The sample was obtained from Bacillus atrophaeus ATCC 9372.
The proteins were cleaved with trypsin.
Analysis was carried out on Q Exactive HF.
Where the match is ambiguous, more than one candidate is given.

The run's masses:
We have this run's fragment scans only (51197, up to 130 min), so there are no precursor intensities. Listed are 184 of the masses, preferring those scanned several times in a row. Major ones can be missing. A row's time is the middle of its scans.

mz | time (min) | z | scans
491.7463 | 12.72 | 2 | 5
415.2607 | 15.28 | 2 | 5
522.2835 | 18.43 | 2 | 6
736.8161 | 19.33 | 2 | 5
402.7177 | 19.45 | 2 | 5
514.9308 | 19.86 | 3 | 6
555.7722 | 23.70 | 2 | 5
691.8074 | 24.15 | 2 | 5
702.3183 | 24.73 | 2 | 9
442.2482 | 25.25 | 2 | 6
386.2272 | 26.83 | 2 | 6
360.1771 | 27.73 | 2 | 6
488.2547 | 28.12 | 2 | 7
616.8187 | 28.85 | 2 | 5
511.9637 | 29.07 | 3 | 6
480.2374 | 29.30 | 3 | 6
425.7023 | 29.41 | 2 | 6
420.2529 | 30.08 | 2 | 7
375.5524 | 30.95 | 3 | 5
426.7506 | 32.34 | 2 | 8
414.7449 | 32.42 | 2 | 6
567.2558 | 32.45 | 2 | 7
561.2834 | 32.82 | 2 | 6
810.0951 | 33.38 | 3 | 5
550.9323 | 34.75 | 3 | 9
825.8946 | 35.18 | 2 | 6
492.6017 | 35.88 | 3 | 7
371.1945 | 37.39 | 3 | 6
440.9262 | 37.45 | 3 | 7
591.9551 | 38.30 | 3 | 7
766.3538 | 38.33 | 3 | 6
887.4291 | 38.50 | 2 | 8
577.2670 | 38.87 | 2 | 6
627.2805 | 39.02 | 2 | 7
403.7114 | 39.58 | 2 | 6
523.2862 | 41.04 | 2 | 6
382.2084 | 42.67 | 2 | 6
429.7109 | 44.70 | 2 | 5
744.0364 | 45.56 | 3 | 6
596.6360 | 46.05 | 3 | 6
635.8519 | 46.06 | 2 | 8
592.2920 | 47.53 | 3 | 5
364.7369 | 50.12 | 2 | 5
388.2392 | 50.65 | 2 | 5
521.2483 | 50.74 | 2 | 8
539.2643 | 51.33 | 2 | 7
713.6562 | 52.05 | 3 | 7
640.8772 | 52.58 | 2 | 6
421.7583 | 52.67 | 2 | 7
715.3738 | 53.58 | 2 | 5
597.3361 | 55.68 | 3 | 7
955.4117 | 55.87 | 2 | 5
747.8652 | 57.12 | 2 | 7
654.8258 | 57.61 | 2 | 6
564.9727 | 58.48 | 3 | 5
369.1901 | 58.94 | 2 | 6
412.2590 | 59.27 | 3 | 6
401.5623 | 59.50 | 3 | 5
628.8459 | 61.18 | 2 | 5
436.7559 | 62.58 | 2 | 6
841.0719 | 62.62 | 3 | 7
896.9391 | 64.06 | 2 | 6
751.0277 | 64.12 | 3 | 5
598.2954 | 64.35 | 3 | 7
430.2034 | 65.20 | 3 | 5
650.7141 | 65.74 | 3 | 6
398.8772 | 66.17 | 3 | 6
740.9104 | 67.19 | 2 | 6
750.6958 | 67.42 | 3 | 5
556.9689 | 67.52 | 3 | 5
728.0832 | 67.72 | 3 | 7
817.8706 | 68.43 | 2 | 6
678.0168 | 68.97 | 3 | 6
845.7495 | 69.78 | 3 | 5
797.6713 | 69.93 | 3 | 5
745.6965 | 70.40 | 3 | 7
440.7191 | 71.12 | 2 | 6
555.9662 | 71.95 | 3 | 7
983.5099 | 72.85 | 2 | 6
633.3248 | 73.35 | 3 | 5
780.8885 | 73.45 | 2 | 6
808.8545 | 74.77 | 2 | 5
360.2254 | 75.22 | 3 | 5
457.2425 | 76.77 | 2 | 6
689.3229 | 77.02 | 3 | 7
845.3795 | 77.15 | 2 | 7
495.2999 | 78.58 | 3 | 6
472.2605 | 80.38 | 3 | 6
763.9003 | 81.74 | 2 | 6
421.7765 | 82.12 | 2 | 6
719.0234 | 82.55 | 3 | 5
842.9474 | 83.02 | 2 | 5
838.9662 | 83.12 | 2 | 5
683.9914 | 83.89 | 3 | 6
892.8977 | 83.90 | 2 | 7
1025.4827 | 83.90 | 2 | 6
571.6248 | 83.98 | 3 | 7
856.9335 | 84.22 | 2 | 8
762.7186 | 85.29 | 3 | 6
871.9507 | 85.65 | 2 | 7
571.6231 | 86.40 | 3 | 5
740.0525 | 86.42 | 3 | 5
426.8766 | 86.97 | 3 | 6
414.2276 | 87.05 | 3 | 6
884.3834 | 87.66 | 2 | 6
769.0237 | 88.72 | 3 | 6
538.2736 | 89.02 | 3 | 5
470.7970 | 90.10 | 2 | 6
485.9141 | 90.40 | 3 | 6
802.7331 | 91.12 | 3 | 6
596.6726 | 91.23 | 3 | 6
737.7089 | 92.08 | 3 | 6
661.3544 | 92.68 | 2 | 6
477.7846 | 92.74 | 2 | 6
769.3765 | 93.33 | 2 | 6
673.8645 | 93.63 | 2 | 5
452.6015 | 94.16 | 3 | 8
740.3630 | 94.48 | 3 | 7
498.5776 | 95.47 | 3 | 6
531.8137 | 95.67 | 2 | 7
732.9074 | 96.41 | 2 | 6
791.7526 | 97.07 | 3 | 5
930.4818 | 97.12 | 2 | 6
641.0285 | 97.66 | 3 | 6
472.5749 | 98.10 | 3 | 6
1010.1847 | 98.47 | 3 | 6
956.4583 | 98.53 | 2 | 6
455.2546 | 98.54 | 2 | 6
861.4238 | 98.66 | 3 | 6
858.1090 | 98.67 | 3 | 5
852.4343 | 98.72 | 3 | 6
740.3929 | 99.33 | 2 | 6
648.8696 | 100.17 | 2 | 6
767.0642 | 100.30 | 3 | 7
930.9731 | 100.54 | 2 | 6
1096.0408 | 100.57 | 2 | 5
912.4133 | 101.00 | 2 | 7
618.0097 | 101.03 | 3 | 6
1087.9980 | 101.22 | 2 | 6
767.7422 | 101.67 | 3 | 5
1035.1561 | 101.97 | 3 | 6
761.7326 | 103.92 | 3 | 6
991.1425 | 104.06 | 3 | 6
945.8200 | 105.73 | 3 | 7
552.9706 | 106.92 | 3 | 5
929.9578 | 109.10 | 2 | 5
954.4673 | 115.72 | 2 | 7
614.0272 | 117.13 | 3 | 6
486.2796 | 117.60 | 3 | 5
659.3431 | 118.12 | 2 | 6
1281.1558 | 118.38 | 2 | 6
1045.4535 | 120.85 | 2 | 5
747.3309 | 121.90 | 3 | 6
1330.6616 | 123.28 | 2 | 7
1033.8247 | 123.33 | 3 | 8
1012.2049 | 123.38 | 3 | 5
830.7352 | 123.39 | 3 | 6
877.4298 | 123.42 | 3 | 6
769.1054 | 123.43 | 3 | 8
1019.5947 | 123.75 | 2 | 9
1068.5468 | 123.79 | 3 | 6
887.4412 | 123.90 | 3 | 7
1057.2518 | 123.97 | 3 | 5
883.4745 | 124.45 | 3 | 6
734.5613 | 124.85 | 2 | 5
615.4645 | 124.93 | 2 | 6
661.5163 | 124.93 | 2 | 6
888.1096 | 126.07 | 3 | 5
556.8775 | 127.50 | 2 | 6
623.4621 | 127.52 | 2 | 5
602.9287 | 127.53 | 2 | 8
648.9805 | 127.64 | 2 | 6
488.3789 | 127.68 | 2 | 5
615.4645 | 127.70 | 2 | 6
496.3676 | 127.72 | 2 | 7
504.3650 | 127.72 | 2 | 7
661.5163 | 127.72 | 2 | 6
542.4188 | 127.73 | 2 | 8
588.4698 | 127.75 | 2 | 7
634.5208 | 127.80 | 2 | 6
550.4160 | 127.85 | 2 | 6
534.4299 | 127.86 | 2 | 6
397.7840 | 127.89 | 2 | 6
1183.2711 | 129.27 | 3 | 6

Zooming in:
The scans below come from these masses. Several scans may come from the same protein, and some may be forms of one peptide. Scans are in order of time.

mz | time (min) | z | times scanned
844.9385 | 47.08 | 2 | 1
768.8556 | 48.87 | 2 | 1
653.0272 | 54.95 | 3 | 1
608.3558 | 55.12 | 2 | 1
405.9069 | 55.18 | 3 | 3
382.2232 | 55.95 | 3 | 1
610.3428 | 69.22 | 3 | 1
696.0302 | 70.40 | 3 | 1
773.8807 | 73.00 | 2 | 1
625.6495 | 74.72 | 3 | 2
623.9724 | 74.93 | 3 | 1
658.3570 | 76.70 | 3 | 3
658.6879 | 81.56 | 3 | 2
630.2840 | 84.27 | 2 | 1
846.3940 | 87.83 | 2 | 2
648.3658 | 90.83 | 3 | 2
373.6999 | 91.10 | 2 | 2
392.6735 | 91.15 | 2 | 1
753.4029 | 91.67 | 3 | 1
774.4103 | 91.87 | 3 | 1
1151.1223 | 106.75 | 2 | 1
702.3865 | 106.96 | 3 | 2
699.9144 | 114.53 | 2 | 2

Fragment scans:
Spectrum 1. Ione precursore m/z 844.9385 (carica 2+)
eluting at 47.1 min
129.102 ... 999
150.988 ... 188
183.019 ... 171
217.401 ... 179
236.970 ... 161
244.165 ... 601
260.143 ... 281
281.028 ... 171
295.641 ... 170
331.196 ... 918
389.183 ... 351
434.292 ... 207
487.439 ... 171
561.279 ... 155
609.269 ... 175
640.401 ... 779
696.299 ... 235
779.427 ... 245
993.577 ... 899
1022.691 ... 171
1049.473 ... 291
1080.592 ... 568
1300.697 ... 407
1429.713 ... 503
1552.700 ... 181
Peptide candidates:
* MKEGYSPQQPIVSPK: confident
Assignments: 129.102 y1-H2O, 244.165 y2, 260.143 b2, 331.196 y3, 389.183 b3, 609.269 b5, 640.401 y6, 696.299 b6, 779.427 y14 2+, 993.577 y9, 1049.473 b9, 1080.592 y10, 1300.697 y12, 1429.713 y13

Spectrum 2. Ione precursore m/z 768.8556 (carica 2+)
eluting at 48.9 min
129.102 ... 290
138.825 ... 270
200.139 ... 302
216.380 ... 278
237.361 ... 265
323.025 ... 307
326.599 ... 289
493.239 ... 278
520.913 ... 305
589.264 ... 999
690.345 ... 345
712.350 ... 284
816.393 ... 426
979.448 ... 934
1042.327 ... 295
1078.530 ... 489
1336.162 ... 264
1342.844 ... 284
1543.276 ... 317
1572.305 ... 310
Peptide candidates:
* GTNGEVYNIGGGNER: fairly confident
Assignments: 589.264 y6, 816.393 y8, 979.448 y9, 1078.530 y10

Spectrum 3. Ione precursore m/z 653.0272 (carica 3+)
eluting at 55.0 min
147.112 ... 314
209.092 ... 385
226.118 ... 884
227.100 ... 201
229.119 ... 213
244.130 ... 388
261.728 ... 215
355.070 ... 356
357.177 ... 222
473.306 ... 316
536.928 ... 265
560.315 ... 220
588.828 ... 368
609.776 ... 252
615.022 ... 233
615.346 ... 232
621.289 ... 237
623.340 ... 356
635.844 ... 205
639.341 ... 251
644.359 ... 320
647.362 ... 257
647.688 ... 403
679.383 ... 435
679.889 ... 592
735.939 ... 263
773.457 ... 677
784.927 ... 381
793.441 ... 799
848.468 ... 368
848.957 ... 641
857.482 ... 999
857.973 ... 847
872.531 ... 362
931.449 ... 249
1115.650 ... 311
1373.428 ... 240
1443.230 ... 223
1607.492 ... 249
Peptide candidates: unknown

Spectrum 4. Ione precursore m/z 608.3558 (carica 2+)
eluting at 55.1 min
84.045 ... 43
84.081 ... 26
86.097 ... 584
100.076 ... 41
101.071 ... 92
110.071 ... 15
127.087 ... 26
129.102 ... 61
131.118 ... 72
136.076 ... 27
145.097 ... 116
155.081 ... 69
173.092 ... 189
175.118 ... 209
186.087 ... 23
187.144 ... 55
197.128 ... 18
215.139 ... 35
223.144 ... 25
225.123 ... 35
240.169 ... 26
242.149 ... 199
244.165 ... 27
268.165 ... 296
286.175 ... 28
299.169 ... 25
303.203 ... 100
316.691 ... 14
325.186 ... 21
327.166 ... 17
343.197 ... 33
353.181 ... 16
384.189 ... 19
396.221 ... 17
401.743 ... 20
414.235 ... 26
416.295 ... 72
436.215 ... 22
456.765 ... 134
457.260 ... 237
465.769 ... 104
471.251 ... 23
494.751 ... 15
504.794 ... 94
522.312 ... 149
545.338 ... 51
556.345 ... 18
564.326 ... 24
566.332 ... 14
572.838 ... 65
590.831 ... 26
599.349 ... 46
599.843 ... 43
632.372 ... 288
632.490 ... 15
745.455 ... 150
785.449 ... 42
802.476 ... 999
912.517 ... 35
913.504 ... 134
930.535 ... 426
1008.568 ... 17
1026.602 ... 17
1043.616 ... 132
Peptide candidates:
* ATLQGLSELKR: confident
Assignments: 84.045 E-H2O immonium, 84.081 K-NH3 immonium, 86.097 L/I immonium, 101.071 Q immonium, 145.097 a2, 155.081 b2-H2O, 173.092 b2, 175.118 y1, 186.087 internal-QG, 187.144 internal-TL-CO, 197.128 internal-TL-H2O, 215.139 internal-TL, 242.149 internal-LQ, 268.165 b3-H2O, 286.175 b3, 299.169 internal-LQG, 316.691 y5 2+, 325.186 internal-TLQ-H2O, 343.197 internal-TLQ, 396.221 b4-H2O, 401.743 y7 2+, 414.235 b4, 416.295 y3, 456.765 y8-H2O 2+, 457.260 y8-NH3 2+, 465.769 y8 2+, 471.251 b5, 522.312 y9 2+, 545.338 y4, 564.326 y10-NH3 2+, 566.332 b6-H2O, 572.838 y10 2+, 599.349 prec-H2O 2+, 599.843 prec-NH3 2+, 632.372 y5, 745.455 y6, 785.449 y7-NH3, 802.476 y7, 912.517 y8-H2O, 913.504 b9, 930.535 y8, 1026.602 y9-NH3, 1043.616 y9

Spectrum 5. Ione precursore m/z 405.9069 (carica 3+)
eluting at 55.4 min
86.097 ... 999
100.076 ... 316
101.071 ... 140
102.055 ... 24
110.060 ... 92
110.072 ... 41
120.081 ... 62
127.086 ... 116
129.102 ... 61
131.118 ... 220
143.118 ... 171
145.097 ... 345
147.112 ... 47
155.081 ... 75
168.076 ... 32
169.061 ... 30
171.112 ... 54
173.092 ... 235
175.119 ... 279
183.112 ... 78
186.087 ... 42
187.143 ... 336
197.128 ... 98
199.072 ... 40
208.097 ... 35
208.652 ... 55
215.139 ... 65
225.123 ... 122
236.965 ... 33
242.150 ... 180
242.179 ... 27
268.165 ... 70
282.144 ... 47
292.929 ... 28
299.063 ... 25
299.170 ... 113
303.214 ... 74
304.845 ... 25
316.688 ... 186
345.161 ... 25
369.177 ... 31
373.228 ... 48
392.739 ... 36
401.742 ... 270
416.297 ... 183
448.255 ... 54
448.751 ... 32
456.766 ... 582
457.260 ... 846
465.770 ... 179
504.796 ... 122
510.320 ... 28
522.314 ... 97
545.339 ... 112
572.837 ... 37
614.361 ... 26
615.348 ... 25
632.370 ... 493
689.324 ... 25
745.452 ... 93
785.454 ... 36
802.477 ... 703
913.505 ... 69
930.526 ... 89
Same neutral mass as scan 4, at another charge and at about the same time. Recurring here: scan 4's y5 2+, y6, y7, y7 2+, y8, y8 2+, y9 2+ and y10 2+.
Peptide candidates:
* ATLQGLSELKR: confident
Assignments: 86.097 L/I immonium, 101.071 Q immonium, 102.055 E immonium, 143.118 internal-GL-CO, 145.097 a2, 155.081 b2-H2O, 171.112 internal-GL, 173.092 b2, 175.119 y1, 186.087 internal-QG, 187.143 internal-TL-CO, 197.128 internal-TL-H2O, 208.652 y3 2+, 215.139 internal-TL, 242.150 internal-LQ, 268.165 b3-H2O, 299.170 internal-LQG, 303.214 y2, 316.688 y5 2+, 373.228 y6 2+, 392.739 y7-H2O 2+, 401.742 y7 2+, 416.297 y3, 456.766 y8-H2O 2+, 457.260 y8-NH3 2+, 465.770 y8 2+, 522.314 y9 2+, 545.339 y4, 572.837 y10 2+, 614.361 y5-H2O, 615.348 y5-NH3, 632.370 y5, 745.452 y6, 785.454 y7-NH3, 802.477 y7, 913.505 b9, 930.526 y8

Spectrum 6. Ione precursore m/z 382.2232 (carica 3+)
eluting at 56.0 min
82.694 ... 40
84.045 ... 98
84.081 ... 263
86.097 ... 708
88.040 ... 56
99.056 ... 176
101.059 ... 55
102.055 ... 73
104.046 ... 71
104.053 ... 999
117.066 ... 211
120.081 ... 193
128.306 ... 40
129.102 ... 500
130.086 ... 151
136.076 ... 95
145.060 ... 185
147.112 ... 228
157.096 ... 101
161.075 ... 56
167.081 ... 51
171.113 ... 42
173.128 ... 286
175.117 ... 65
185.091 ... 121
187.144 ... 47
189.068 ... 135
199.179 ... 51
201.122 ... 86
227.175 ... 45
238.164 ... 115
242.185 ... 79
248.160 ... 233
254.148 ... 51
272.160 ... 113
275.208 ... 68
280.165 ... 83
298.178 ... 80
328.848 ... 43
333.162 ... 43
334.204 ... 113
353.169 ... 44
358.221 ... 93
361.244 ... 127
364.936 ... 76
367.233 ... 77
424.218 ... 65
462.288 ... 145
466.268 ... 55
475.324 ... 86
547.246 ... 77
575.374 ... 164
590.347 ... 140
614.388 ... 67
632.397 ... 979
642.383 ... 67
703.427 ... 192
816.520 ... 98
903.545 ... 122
Peptide candidates:
* GSPSIIDSLKK: confident
Assignments: 84.081 K-NH3 immonium, 86.097 L/I immonium, 88.040 D immonium, 117.066 a2, 129.102 y1-H2O, 130.086 y1-NH3, 145.060 b2, 147.112 y1, 238.164 y4 2+, 275.208 y2, 334.204 y9 3+, 424.218 b5-H2O, 475.324 y4, 590.347 y5, 703.427 y6, 816.520 y7, 903.545 y8
Likely interfering peptide: MGLTLTK/2 at m/z 382.22, with 189.068 b2, 248.160 y2, 361.244 y3, 462.288 y4, 575.374 y5, 632.397 y6

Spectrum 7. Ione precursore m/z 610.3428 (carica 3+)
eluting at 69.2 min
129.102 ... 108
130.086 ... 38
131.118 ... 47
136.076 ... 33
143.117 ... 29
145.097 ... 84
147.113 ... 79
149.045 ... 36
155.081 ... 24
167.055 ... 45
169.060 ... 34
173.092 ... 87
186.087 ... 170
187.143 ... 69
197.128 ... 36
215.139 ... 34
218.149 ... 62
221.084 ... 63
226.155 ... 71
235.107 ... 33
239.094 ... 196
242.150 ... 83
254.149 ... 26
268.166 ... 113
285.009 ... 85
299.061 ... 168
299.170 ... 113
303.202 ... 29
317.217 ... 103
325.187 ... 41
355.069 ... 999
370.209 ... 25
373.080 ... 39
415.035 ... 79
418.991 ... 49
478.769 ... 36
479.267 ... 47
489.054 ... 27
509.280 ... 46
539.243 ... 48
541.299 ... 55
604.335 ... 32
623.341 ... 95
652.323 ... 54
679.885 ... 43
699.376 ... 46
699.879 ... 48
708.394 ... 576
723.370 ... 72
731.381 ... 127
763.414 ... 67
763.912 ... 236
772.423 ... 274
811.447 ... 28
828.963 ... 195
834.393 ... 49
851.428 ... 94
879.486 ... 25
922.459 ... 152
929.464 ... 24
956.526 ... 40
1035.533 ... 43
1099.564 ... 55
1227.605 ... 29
Relative to scan 5, this peptide measures about 613.31 Da heavier. Shared peaks include that scan's b2. Shifted by that mass, divided by the ion's charge: scan 5's y5 2+ to 623.341 (y11 2+ here), y6 2+ to 679.885 (y12 2+ here), y7 2+ to 708.394 (y13 2+ here), y8 2+ to 772.423 (y14 2+ here), y9 2+ to 828.963 (y15 2+ here).
Peptide candidates:
* ATLQGLSELKRAEDVAK: confident
Assignments: 129.102 y1-H2O, 130.086 y1-NH3, 145.097 a2, 147.113 y1, 155.081 b2-H2O, 173.092 b2, 218.149 y2, 268.166 b3-H2O, 299.170 internal-LQG, 317.217 y3, 604.335 prec-H2O 3+, 623.341 y11 2+, 679.885 y12 2+, 699.879 y13-NH3 2+, 708.394 y13 2+, 763.414 y14-H2O 2+, 763.912 y14-NH3 2+, 772.423 y14 2+, 828.963 y15 2+, 879.486 y16 2+

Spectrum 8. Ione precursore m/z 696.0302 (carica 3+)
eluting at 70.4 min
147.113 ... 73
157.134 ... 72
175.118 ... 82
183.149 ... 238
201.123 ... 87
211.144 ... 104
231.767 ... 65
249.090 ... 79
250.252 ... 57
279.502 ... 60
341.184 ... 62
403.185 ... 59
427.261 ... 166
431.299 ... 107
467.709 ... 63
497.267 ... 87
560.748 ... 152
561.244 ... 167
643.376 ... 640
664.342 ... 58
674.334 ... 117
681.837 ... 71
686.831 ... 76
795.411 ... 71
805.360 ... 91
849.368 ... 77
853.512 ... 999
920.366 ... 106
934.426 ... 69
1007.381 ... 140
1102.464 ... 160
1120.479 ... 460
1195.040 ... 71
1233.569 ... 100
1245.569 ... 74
Peptide candidates:
* ISKDTEMEADIPLPDGVKK: confident
Assignments: 147.113 y1, 183.149 internal-IP-CO, 201.123 b2, 211.144 internal-IP, 403.185 b7 2+, 427.261 y8 2+, 431.299 y4, 467.709 b8 2+, 497.267 internal-PDGVK, 560.748 b10 2+, 561.244 b10 2+ M+1, 643.376 y6, 674.334 b6, 805.360 b7, 853.512 y8, 934.426 b8, 1102.464 b10-H2O, 1120.479 b10, 1233.569 b11

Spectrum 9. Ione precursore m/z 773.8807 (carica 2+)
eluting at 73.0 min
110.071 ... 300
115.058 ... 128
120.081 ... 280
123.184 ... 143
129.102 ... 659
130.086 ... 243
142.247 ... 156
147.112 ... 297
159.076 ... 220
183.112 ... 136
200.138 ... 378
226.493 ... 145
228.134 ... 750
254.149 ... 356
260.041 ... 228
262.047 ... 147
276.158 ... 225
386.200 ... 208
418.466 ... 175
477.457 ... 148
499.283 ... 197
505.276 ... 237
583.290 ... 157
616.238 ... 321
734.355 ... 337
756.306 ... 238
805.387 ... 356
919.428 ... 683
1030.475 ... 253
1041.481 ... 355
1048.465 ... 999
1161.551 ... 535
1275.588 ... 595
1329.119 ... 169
Peptide candidates:
* ASINLENADETIEK: confident
Assignments: 129.102 y1-H2O, 130.086 y1-NH3, 147.112 y1, 159.076 b2, 200.138 internal-IN-CO, 228.134 internal-IN, 254.149 b3-H2O, 276.158 y2, 386.200 b4, 499.283 b5, 734.355 y6, 805.387 y7, 919.428 y8, 1030.475 y9-H2O, 1048.465 y9, 1161.551 y10, 1275.588 y11

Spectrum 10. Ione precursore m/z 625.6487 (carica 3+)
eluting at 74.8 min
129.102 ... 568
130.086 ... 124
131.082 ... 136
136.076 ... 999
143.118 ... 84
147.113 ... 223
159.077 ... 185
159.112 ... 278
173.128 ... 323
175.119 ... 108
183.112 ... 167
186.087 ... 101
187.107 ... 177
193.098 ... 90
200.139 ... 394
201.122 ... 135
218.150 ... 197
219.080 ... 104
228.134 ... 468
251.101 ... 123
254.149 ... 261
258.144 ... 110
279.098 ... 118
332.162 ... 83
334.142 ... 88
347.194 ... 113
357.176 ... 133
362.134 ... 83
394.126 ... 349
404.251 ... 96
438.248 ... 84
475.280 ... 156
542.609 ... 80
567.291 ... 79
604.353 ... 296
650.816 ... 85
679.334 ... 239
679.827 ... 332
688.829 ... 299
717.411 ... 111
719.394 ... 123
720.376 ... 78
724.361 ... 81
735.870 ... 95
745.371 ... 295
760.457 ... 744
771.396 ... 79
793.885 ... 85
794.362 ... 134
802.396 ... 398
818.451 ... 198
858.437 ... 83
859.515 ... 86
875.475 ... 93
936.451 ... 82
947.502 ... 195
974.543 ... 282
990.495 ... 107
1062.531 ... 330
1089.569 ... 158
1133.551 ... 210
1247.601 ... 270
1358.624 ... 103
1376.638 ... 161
Against scan 9, the neutral mass is about 328.18 Da heavier. Recurring here: scan 9's b2 and y1. Shifted by that mass: that scan's y6 to 1062.531 (y9 here), y7 to 1133.551 (y10 here), y8 to 1247.601 (y11 here), y9 to 1376.638 (y12 here).
Peptide candidates:
* ASINLENADETIEKEAK: confident
Assignments: 129.102 y1-H2O, 130.086 y1-NH3, 131.082 a2, 147.113 y1, 159.077 b2, 200.139 y2-H2O, 201.122 y2-NH3, 218.150 y2, 254.149 b3-H2O, 347.194 y3, 357.176 internal-NLE, 475.280 y4, 567.291 y10 2+, 679.827 y12-H2O 2+, 688.829 y12 2+, 717.411 y6, 724.361 b7-H2O, 745.371 y13 2+, 793.885 y14-NH3 2+, 802.396 y14 2+, 818.451 y7, 947.502 y8, 1062.531 y9, 1133.551 y10, 1247.601 y11, 1358.624 y12-H2O, 1376.638 y12

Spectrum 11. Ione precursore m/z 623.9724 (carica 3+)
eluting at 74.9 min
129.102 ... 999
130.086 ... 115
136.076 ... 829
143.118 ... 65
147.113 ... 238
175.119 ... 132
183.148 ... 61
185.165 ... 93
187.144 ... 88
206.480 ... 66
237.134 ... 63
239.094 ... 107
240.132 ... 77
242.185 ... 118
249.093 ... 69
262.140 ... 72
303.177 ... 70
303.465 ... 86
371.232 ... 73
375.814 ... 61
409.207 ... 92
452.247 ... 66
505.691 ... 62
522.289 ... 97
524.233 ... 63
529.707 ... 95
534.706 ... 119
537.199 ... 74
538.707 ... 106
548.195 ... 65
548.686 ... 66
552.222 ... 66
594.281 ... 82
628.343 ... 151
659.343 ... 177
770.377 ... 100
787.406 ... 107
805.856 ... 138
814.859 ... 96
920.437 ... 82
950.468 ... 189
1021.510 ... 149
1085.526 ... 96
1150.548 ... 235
Peptide candidates:
* LKEEGYEAYQHLFDK: confident
Assignments: 129.102 y1-H2O, 130.086 y1-NH3, 136.076 Y immonium, 147.113 y1, 242.185 b2, 262.140 y2, 371.232 b3, 409.207 y3, 522.289 y4, 659.343 y5, 770.377 y6-NH3, 787.406 y6, 805.856 y13-H2O 2+, 814.859 y13 2+, 920.437 b8, 950.468 y7, 1021.510 y8, 1150.548 y9

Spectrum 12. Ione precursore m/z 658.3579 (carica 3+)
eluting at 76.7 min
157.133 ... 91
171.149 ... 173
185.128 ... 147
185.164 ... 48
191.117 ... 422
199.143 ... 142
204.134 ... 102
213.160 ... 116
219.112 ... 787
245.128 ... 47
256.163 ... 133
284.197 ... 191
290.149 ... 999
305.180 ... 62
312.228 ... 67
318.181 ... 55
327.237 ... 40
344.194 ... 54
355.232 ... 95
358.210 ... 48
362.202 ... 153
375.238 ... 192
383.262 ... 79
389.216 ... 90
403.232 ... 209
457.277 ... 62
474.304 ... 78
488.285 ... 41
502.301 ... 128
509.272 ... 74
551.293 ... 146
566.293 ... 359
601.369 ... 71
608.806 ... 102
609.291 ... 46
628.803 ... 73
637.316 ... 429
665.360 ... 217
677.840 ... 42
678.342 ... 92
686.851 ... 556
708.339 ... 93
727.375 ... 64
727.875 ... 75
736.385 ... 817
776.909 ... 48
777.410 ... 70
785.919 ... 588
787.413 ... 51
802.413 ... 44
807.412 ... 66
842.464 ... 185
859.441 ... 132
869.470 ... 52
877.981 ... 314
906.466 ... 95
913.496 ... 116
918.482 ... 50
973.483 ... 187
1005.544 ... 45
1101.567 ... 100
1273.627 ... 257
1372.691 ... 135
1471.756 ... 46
Peptide candidates:
* FAALVVVGDKNGHVGFGTGK: confident
Assignments: 157.133 internal-AL-CO, 171.149 internal-VV-CO, 185.128 internal-AL, 185.164 internal-LV-CO, 191.117 a2, 199.143 internal-VV, 204.134 y2, 213.160 internal-LV, 219.112 b2, 256.163 internal-AAL, 284.197 internal-ALV, 290.149 b3, 305.180 y3, 312.228 internal-LVV, 344.194 y4-H2O, 355.232 internal-AALV, 362.202 y4, 375.238 a4, 383.262 internal-ALVV, 403.232 b4, 474.304 a5, 502.301 b5, 509.272 y5, 551.293 y11 2+, 566.293 y6, 601.369 b6, 608.806 y12 2+, 628.803 y13-NH3 2+, 637.316 y13 2+, 665.360 y7, 677.840 y14-H2O 2+, 678.342 y14-NH3 2+, 686.851 y14 2+, 727.375 y15-H2O 2+, 727.875 y15-NH3 2+, 736.385 y15 2+, 776.909 y16-H2O 2+, 777.410 y16-NH3 2+, 785.919 y16 2+, 802.413 y8, 842.464 y17 2+, 859.441 y9, 869.470 y18-NH3 2+, 877.981 y18 2+, 913.496 y19 2+, 973.483 y10, 1273.627 y13, 1372.691 y14, 1471.756 y15

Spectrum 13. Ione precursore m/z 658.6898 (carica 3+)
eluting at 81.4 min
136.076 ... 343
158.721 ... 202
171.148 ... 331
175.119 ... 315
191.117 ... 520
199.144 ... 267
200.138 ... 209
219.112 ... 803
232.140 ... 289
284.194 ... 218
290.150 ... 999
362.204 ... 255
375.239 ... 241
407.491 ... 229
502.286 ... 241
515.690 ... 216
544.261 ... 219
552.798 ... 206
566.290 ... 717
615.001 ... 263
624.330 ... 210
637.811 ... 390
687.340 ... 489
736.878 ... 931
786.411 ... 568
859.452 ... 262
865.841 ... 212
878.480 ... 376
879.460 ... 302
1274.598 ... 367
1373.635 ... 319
Relative to scan 12, this peptide measures about 1.00 Da heavier. Shared peaks include that scan's b2, b3, y4, y6 and y9. Moved by the same mass, divided by the ion's charge: that scan's y13 to 1274.598, y13 2+ to 637.811, y14 2+ to 687.340, y15 2+ to 736.878, y16 2+ to 786.411.
Peptide candidates:
* FAALVVVGDKN(+0.98)GHVGFGTGK: leaning
Assignments: 171.148 internal-VV-CO, 191.117 a2, 199.144 internal-VV, 219.112 b2, 284.194 internal-ALV, 290.150 b3, 362.204 y4, 566.290 y6, 637.811 y13 2+, 687.340 y14 2+, 736.878 y15 2+, 786.411 y16 2+, 859.452 y9, 878.480 y18 2+, 1274.598 y13

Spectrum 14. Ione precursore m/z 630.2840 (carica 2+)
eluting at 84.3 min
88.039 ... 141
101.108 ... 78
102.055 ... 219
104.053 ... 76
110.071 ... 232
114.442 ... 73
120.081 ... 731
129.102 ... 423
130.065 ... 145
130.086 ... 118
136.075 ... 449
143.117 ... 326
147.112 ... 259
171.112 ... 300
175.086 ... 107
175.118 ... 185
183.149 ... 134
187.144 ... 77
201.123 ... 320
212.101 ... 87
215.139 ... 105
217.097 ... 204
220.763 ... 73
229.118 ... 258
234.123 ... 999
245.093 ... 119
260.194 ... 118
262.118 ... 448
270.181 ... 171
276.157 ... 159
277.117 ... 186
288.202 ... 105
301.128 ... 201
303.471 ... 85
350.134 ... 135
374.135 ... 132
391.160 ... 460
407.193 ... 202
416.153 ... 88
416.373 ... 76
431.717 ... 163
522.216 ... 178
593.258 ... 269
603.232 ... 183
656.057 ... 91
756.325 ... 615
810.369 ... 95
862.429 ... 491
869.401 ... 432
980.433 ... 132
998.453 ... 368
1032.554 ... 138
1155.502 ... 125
Peptide candidates:
* NFEIYADMEK: confident
Assignments: 88.039 D immonium, 101.108 K immonium, 102.055 E immonium, 104.053 M immonium, 120.081 F immonium, 129.102 y1-H2O, 130.086 y1-NH3, 136.075 Y immonium, 147.112 y1, 234.123 a2, 245.093 b2-NH3, 262.118 b2, 276.157 y2, 277.117 internal-FE, 350.134 internal-YAD, 374.135 b3-NH3, 391.160 b3, 407.193 y3, 522.216 y4, 593.258 y5, 756.325 y6, 869.401 y7, 980.433 y8-H2O, 998.453 y8

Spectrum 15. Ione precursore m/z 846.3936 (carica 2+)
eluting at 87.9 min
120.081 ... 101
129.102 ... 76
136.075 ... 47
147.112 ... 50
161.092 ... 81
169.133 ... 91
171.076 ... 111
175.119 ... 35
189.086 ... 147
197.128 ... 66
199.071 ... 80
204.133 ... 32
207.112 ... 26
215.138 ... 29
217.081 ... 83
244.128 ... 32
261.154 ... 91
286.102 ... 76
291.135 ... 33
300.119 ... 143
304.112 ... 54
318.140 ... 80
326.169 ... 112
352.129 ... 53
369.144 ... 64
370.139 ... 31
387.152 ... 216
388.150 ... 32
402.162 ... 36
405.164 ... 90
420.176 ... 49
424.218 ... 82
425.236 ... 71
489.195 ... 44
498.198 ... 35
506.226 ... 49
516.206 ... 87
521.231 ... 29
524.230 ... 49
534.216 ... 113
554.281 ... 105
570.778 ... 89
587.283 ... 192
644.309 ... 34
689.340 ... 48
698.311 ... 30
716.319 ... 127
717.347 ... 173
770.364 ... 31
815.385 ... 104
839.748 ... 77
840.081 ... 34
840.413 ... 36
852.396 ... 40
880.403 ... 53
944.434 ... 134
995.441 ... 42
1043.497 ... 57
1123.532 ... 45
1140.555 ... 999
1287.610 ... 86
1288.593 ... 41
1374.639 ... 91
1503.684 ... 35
Peptide candidates:
* TSESFPVEVEYYNK: confident
Assignments: 120.081 F immonium, 129.102 y1-H2O, 136.075 Y immonium, 147.112 y1, 161.092 a2, 169.133 internal-PV-CO, 171.076 b2-H2O, 189.086 b2, 197.128 internal-PV, 199.071 internal-SE-H2O, 217.081 internal-SE, 244.128 y2-NH3, 261.154 y2, 286.102 internal-SES-H2O, 300.119 b3-H2O, 304.112 internal-SES, 326.169 internal-PVE, 387.152 b4-H2O, 405.164 b4, 424.218 y3, 425.236 internal-PVEV, 534.216 b5-H2O, 554.281 internal-PVEVE, 570.778 y9 2+, 587.283 y4, 644.309 y10 2+, 698.311 y5-H2O, 716.319 y5, 815.385 y6, 944.434 y7, 1043.497 y8, 1123.532 y9-NH3, 1140.555 y9, 1287.610 y10, 1374.639 y11, 1503.684 y12

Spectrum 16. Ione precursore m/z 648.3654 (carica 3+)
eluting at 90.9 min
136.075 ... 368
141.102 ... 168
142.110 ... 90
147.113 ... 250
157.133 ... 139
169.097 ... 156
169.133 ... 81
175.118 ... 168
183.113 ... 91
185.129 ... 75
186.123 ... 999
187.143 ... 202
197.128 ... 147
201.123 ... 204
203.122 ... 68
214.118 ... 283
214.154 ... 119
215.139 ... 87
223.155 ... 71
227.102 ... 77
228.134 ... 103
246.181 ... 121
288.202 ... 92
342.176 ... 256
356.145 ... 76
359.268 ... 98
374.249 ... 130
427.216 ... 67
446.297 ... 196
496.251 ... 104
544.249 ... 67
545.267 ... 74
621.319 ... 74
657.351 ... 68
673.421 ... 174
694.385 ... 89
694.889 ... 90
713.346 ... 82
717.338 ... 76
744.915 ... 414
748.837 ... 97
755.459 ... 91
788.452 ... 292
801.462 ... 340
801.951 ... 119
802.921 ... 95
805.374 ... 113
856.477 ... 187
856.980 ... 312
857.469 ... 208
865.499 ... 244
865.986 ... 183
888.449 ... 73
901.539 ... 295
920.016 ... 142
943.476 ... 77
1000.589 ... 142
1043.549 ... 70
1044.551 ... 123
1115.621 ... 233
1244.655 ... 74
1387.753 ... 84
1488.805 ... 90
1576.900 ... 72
Peptide candidates:
* NVQITGSKDVIDNISLVK: confident
Assignments: 147.113 y1, 183.113 internal-IS-H2O, 186.123 a2, 201.123 internal-IS, 214.118 b2, 215.139 y4-NH3 2+, 228.134 internal-VQ, 246.181 y2, 342.176 b3, 359.268 y3, 446.297 y4, 673.421 y6, 694.385 y13 2+, 694.889 y13 2+ M+1, 744.915 y14 2+, 788.452 y7, 801.462 y15 2+, 856.477 y16-H2O 2+, 856.980 y16-NH3 2+, 865.499 y16 2+, 901.539 y8, 943.476 b9, 1000.589 y9, 1115.621 y10, 1387.753 y13, 1488.805 y14

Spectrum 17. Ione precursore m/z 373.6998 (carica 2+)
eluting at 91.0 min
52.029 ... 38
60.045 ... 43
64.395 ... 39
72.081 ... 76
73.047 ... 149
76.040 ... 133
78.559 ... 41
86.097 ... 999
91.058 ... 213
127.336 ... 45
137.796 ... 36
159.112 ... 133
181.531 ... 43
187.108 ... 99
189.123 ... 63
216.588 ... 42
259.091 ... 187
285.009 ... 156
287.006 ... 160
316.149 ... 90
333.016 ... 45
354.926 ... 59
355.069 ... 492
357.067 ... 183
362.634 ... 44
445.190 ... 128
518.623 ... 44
Peptide candidates:
* SVEELLG: confident
Assignments: 60.045 a1, 72.081 V immonium, 76.040 y1, 86.097 L/I immonium, 159.112 a2, 187.108 b2, 189.123 y2, 259.091 internal-EE, 316.149 b3, 445.190 b4

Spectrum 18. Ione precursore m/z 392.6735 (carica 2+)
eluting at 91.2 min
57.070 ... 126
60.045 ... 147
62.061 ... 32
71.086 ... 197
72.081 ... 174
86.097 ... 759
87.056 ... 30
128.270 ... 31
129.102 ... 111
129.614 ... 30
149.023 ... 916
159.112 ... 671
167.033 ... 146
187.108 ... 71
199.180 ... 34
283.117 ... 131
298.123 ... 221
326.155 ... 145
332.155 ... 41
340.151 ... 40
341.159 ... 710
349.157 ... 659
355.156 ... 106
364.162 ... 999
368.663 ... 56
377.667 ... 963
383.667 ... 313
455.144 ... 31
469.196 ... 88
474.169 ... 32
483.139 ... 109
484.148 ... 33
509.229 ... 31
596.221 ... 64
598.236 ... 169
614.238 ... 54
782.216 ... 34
Peptide candidates:
* SVEELLG with a calcium ion in place of two protons (+37.947 Da); the site is not settled: leaning
Assignments: 60.045 a1, 72.081 V immonium, 86.097 L/I immonium, 159.112 a2, 187.108 b2, 383.667 prec-H2O 2+, 455.144 a4, 469.196 y4, 483.139 b4, 596.221 b5, 598.236 y5

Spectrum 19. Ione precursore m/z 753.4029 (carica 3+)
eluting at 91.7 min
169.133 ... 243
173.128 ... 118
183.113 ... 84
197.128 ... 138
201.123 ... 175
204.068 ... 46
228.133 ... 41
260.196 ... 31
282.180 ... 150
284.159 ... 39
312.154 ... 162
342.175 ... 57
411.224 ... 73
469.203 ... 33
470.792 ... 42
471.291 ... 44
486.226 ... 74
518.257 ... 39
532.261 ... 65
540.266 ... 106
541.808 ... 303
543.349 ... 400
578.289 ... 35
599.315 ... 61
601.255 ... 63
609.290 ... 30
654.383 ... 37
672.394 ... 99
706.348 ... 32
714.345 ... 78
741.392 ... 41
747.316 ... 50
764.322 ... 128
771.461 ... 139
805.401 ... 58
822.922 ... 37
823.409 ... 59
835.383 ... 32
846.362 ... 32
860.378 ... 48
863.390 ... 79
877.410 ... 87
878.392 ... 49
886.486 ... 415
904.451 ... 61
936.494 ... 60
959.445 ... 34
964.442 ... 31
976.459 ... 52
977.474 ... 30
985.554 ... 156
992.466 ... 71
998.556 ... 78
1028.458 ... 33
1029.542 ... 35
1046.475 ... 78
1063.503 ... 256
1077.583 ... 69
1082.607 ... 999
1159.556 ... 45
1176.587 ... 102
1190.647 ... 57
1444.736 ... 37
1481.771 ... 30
Peptide candidates:
* VTVYDKDGNALPVDVEPSVIK: confident
Assignments: 169.133 internal-PV-CO, 173.128 a2, 183.113 b2-H2O, 197.128 internal-PV, 201.123 b2, 260.196 y2, 282.180 b3-H2O, 284.159 internal-PSV, 312.154 internal-PVD, 411.224 internal-PVDV, 540.266 internal-PVDVE, 541.808 y10 2+, 543.349 y5, 654.383 y6-H2O, 672.394 y6, 771.461 y7, 886.486 y8, 985.554 y9, 992.466 b9, 1029.542 y19 2+, 1046.475 b10-NH3, 1063.503 b10, 1082.607 y10, 1159.556 b11-NH3, 1176.587 b11

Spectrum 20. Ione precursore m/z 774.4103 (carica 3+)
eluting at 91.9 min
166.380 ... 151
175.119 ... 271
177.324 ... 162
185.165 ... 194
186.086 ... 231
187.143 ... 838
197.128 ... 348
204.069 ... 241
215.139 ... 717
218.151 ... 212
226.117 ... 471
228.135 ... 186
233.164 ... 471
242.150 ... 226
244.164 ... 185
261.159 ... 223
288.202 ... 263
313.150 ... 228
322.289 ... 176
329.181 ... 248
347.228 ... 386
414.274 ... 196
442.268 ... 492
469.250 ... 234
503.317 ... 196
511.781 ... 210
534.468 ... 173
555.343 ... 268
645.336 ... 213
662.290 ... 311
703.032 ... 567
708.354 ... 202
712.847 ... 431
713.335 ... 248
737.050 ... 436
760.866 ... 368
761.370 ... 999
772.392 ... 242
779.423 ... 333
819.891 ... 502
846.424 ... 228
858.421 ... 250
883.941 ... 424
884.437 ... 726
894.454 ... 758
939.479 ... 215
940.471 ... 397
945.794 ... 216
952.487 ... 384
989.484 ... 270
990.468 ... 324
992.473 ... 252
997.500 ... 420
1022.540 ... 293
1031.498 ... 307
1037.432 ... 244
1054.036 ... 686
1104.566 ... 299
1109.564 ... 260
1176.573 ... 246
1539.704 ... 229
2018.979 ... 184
Peptide candidates:
* ITLNIKVDSEADKDFEGVSIK: confident
Assignments: 187.143 a2, 197.128 b2-H2O, 215.139 b2, 228.135 internal-LN, 329.181 internal-TLN, 347.228 y3, 442.268 b4, 503.317 y5, 511.781 y9 2+, 555.343 b5, 703.032 y19 3+, 712.847 y13 2+, 761.370 y14-H2O 2+, 779.423 y7, 819.891 y15 2+, 883.941 y16 2+, 884.437 y16 2+ M+1, 894.454 y8, 940.471 y17 2+, 997.500 y18 2+, 1022.540 y9, 1031.498 b19 2+, 1054.036 y19 2+, 1104.566 y20 2+, 1539.704 y14

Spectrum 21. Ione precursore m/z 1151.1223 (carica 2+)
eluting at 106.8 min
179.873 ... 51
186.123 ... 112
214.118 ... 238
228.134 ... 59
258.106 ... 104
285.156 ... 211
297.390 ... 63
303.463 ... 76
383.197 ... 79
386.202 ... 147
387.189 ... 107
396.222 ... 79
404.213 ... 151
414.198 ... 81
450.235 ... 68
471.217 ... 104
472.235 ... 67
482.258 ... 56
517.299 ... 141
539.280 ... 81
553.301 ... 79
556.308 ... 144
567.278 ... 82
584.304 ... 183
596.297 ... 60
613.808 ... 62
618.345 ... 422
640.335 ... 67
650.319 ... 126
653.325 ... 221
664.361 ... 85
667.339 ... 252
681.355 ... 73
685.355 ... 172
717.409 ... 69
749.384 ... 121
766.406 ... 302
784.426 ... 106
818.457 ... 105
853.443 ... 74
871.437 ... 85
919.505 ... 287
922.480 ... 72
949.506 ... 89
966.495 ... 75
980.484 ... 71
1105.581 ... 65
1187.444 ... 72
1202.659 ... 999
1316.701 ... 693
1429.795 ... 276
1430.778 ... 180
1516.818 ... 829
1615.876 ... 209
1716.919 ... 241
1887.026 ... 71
Peptide candidates:
* NVAEGLTVSINPSVTTVTIQEK via the M+1 peak: confident
Assignments: 186.123 a2, 214.118 b2, 228.134 internal-IN, 258.106 internal-QE, 285.156 b3, 386.202 y3-H2O, 387.189 y3-NH3, 404.213 y3, 414.198 b4, 471.217 b5, 517.299 y4, 556.308 a6, 567.278 b6-NH3, 584.304 b6, 618.345 y5, 667.339 b7-H2O, 685.355 b7, 717.409 y6, 766.406 b8-H2O, 784.426 b8, 818.457 y7, 853.443 b9-H2O, 871.437 b9, 919.505 y8, 1202.659 y11, 1316.701 y12, 1429.795 y13, 1516.818 y14, 1615.876 y15, 1716.919 y16, 1887.026 y18

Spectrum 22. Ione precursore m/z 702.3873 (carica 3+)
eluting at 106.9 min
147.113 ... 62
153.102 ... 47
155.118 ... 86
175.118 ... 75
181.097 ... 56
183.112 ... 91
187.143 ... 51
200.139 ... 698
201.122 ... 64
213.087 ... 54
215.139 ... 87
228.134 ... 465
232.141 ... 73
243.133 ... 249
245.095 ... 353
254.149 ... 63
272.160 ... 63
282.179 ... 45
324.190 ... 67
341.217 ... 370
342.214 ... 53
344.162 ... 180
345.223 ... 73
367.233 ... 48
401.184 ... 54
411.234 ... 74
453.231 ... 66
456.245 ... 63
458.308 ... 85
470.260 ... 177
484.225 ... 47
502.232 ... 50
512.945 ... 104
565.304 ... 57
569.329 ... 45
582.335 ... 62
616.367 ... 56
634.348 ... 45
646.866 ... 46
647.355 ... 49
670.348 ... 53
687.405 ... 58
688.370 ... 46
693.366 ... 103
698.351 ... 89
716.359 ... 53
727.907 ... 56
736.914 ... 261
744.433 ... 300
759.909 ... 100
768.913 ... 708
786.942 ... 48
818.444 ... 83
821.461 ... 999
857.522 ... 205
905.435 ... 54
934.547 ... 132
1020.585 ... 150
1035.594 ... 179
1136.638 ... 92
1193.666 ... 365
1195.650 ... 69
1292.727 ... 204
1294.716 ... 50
Peptide candidates:
* NLIEVPM(+15.99)VGTTIPHEIIGR: confident
Assignments: 175.118 y1, 187.143 internal-TI-CO, 200.139 a2, 215.139 internal-TI, 228.134 b2, 232.141 y2, 243.133 internal-IE, 245.095 internal-PM(+15.99), 324.190 b3-NH3, 341.217 b3, 344.162 internal-VPM(+15.99), 345.223 y3, 401.184 internal-PM(+15.99)VG, 411.234 y7 2+, 453.231 b4-NH3, 458.308 y4, 470.260 b4, 502.232 internal-PM(+15.99)VGT, 569.329 b5, 646.866 y12 2+, 736.914 y14-CH4SO 2+, 759.909 b14 2+, 768.913 y14 2+, 818.444 y15 2+, 821.461 y7, 934.547 y8, 1035.594 y9, 1136.638 y10, 1193.666 y11, 1292.727 y12

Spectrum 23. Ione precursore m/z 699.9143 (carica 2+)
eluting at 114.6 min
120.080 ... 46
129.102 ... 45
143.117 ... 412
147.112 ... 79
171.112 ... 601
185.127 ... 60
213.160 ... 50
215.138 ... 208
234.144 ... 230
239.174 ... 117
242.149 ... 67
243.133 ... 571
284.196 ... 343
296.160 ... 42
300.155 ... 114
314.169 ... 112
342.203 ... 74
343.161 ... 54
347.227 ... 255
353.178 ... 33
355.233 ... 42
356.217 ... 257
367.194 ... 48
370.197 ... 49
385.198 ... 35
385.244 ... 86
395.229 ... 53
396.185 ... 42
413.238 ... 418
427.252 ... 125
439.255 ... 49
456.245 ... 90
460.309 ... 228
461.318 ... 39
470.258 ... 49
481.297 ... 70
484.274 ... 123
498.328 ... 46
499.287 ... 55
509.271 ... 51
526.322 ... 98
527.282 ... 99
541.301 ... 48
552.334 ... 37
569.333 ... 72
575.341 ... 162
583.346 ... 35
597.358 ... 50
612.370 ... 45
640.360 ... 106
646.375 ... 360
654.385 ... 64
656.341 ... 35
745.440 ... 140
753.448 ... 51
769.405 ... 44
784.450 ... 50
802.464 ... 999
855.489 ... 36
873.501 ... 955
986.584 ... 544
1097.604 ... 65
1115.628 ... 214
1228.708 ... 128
Peptide candidates:
* AVLELAGVADILSK: confident
Assignments: 129.102 y1-H2O, 143.117 a2, 147.112 y1, 171.112 b2, 185.127 internal-LA, 213.160 internal-VL, 215.138 internal-LE-CO, 234.144 y2, 242.149 internal-LAG, 243.133 internal-LE, 284.196 b3, 296.160 internal-ELA-H2O, 300.155 internal-ADI, 314.169 internal-ELA, 342.203 internal-VLE, 343.161 internal-GVAD, 347.227 y3, 356.217 internal-LEL, 385.244 a4, 395.229 b4-H2O, 413.238 b4, 427.252 internal-LELA, 460.309 y4, 498.328 a5, 526.322 b5, 575.341 y5, 597.358 b6, 646.375 y6, 654.385 b7, 745.440 y7, 753.448 b8, 784.450 y8-H2O, 802.464 y8, 855.489 y9-H2O, 873.501 y9, 986.584 y10, 1115.628 y11, 1228.708 y12

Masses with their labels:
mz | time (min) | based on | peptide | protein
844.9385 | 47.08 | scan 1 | MKEGYSPQQPIVSPK | YbbR-like domain-containing protein (A0ABN3ZH51)
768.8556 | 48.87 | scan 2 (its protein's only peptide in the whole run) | GTNGEVYNIGGGNER | dTDP-glucose 4,6-dehydratase (A0ABM5M271) (rests on one peptide)
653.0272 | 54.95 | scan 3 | unlabelled | -
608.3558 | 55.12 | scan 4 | ATLQGLSELKR | rpsE
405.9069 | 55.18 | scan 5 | ATLQGLSELKR | rpsE
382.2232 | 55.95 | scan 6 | GSPSIIDSLKK | YbbR-like domain-containing protein (A0ABN3ZH51)
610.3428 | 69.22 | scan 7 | ATLQGLSELKRAEDVAK | rpsE
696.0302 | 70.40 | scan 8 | ISKDTEMEADIPLPDGVKK | YbbR-like domain-containing protein (A0ABN3ZH51)
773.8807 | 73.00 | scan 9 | ASINLENADETIEK | YbbR-like domain-containing protein (A0ABN3ZH51)
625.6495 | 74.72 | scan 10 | ASINLENADETIEKEAK | YbbR-like domain-containing protein (A0ABN3ZH51)
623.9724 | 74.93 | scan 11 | LKEEGYEAYQHLFDK | msrB
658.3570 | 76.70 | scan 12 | FAALVVVGDKNGHVGFGTGK | rpsE
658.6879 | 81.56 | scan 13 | FAALVVVGDKN(+0.98)GHVGFGTGK (uncertain) | rpsE, if the peptide is right
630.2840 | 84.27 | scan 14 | NFEIYADMEK | YbbR-like domain-containing protein (A0ABN3ZH51)
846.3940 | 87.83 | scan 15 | TSESFPVEVEYYNK | YbbR-like domain-containing protein (A0ABN3ZH51)
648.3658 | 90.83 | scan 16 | NVQITGSKDVIDNISLVK | YbbR-like domain-containing protein (A0ABN3ZH51)
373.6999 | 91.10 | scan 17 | SVEELLG | rpsE
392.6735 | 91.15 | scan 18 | SVEELLG with a calcium ion in place of two protons (+37.947 Da); the site is not settled (uncertain) | rpsE, if the peptide is right
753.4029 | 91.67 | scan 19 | VTVYDKDGNALPVDVEPSVIK | YbbR-like domain-containing protein (A0ABN3ZH51)
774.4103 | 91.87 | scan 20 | ITLNIKVDSEADKDFEGVSIK | YbbR-like domain-containing protein (A0ABN3ZH51)
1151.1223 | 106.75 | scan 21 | NVAEGLTVSINPSVTTVTIQEK via the M+1 peak | YbbR-like domain-containing protein (A0ABN3ZH51)
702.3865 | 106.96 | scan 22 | NLIEVPM(+15.99)VGTTIPHEIIGR | rpsE
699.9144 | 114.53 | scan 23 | AVLELAGVADILSK | rpsE

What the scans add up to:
- Scans 1, 6, 8, 9, 10, 14, 15, 16, 19, 20 and 21: 11 peptides of YbbR-like domain-containing protein (BATR1942_19535, A0ABN3ZH51). These scans cover residues 94-103, 117-152, 155-225, 288-306, 312-332 and 358-368 of its 479 residues.
- Scans 4, 5, 7, 12, 17, 22 and 23: 6 peptides of Small ribosomal subunit protein uS5 (rpsE, A0ABM5M3T8). These scans cover residues 33-52, 70-88, 113-126, 139-155 and 160-166 of its 166 residues. Scans 13 and 18 may belong here too.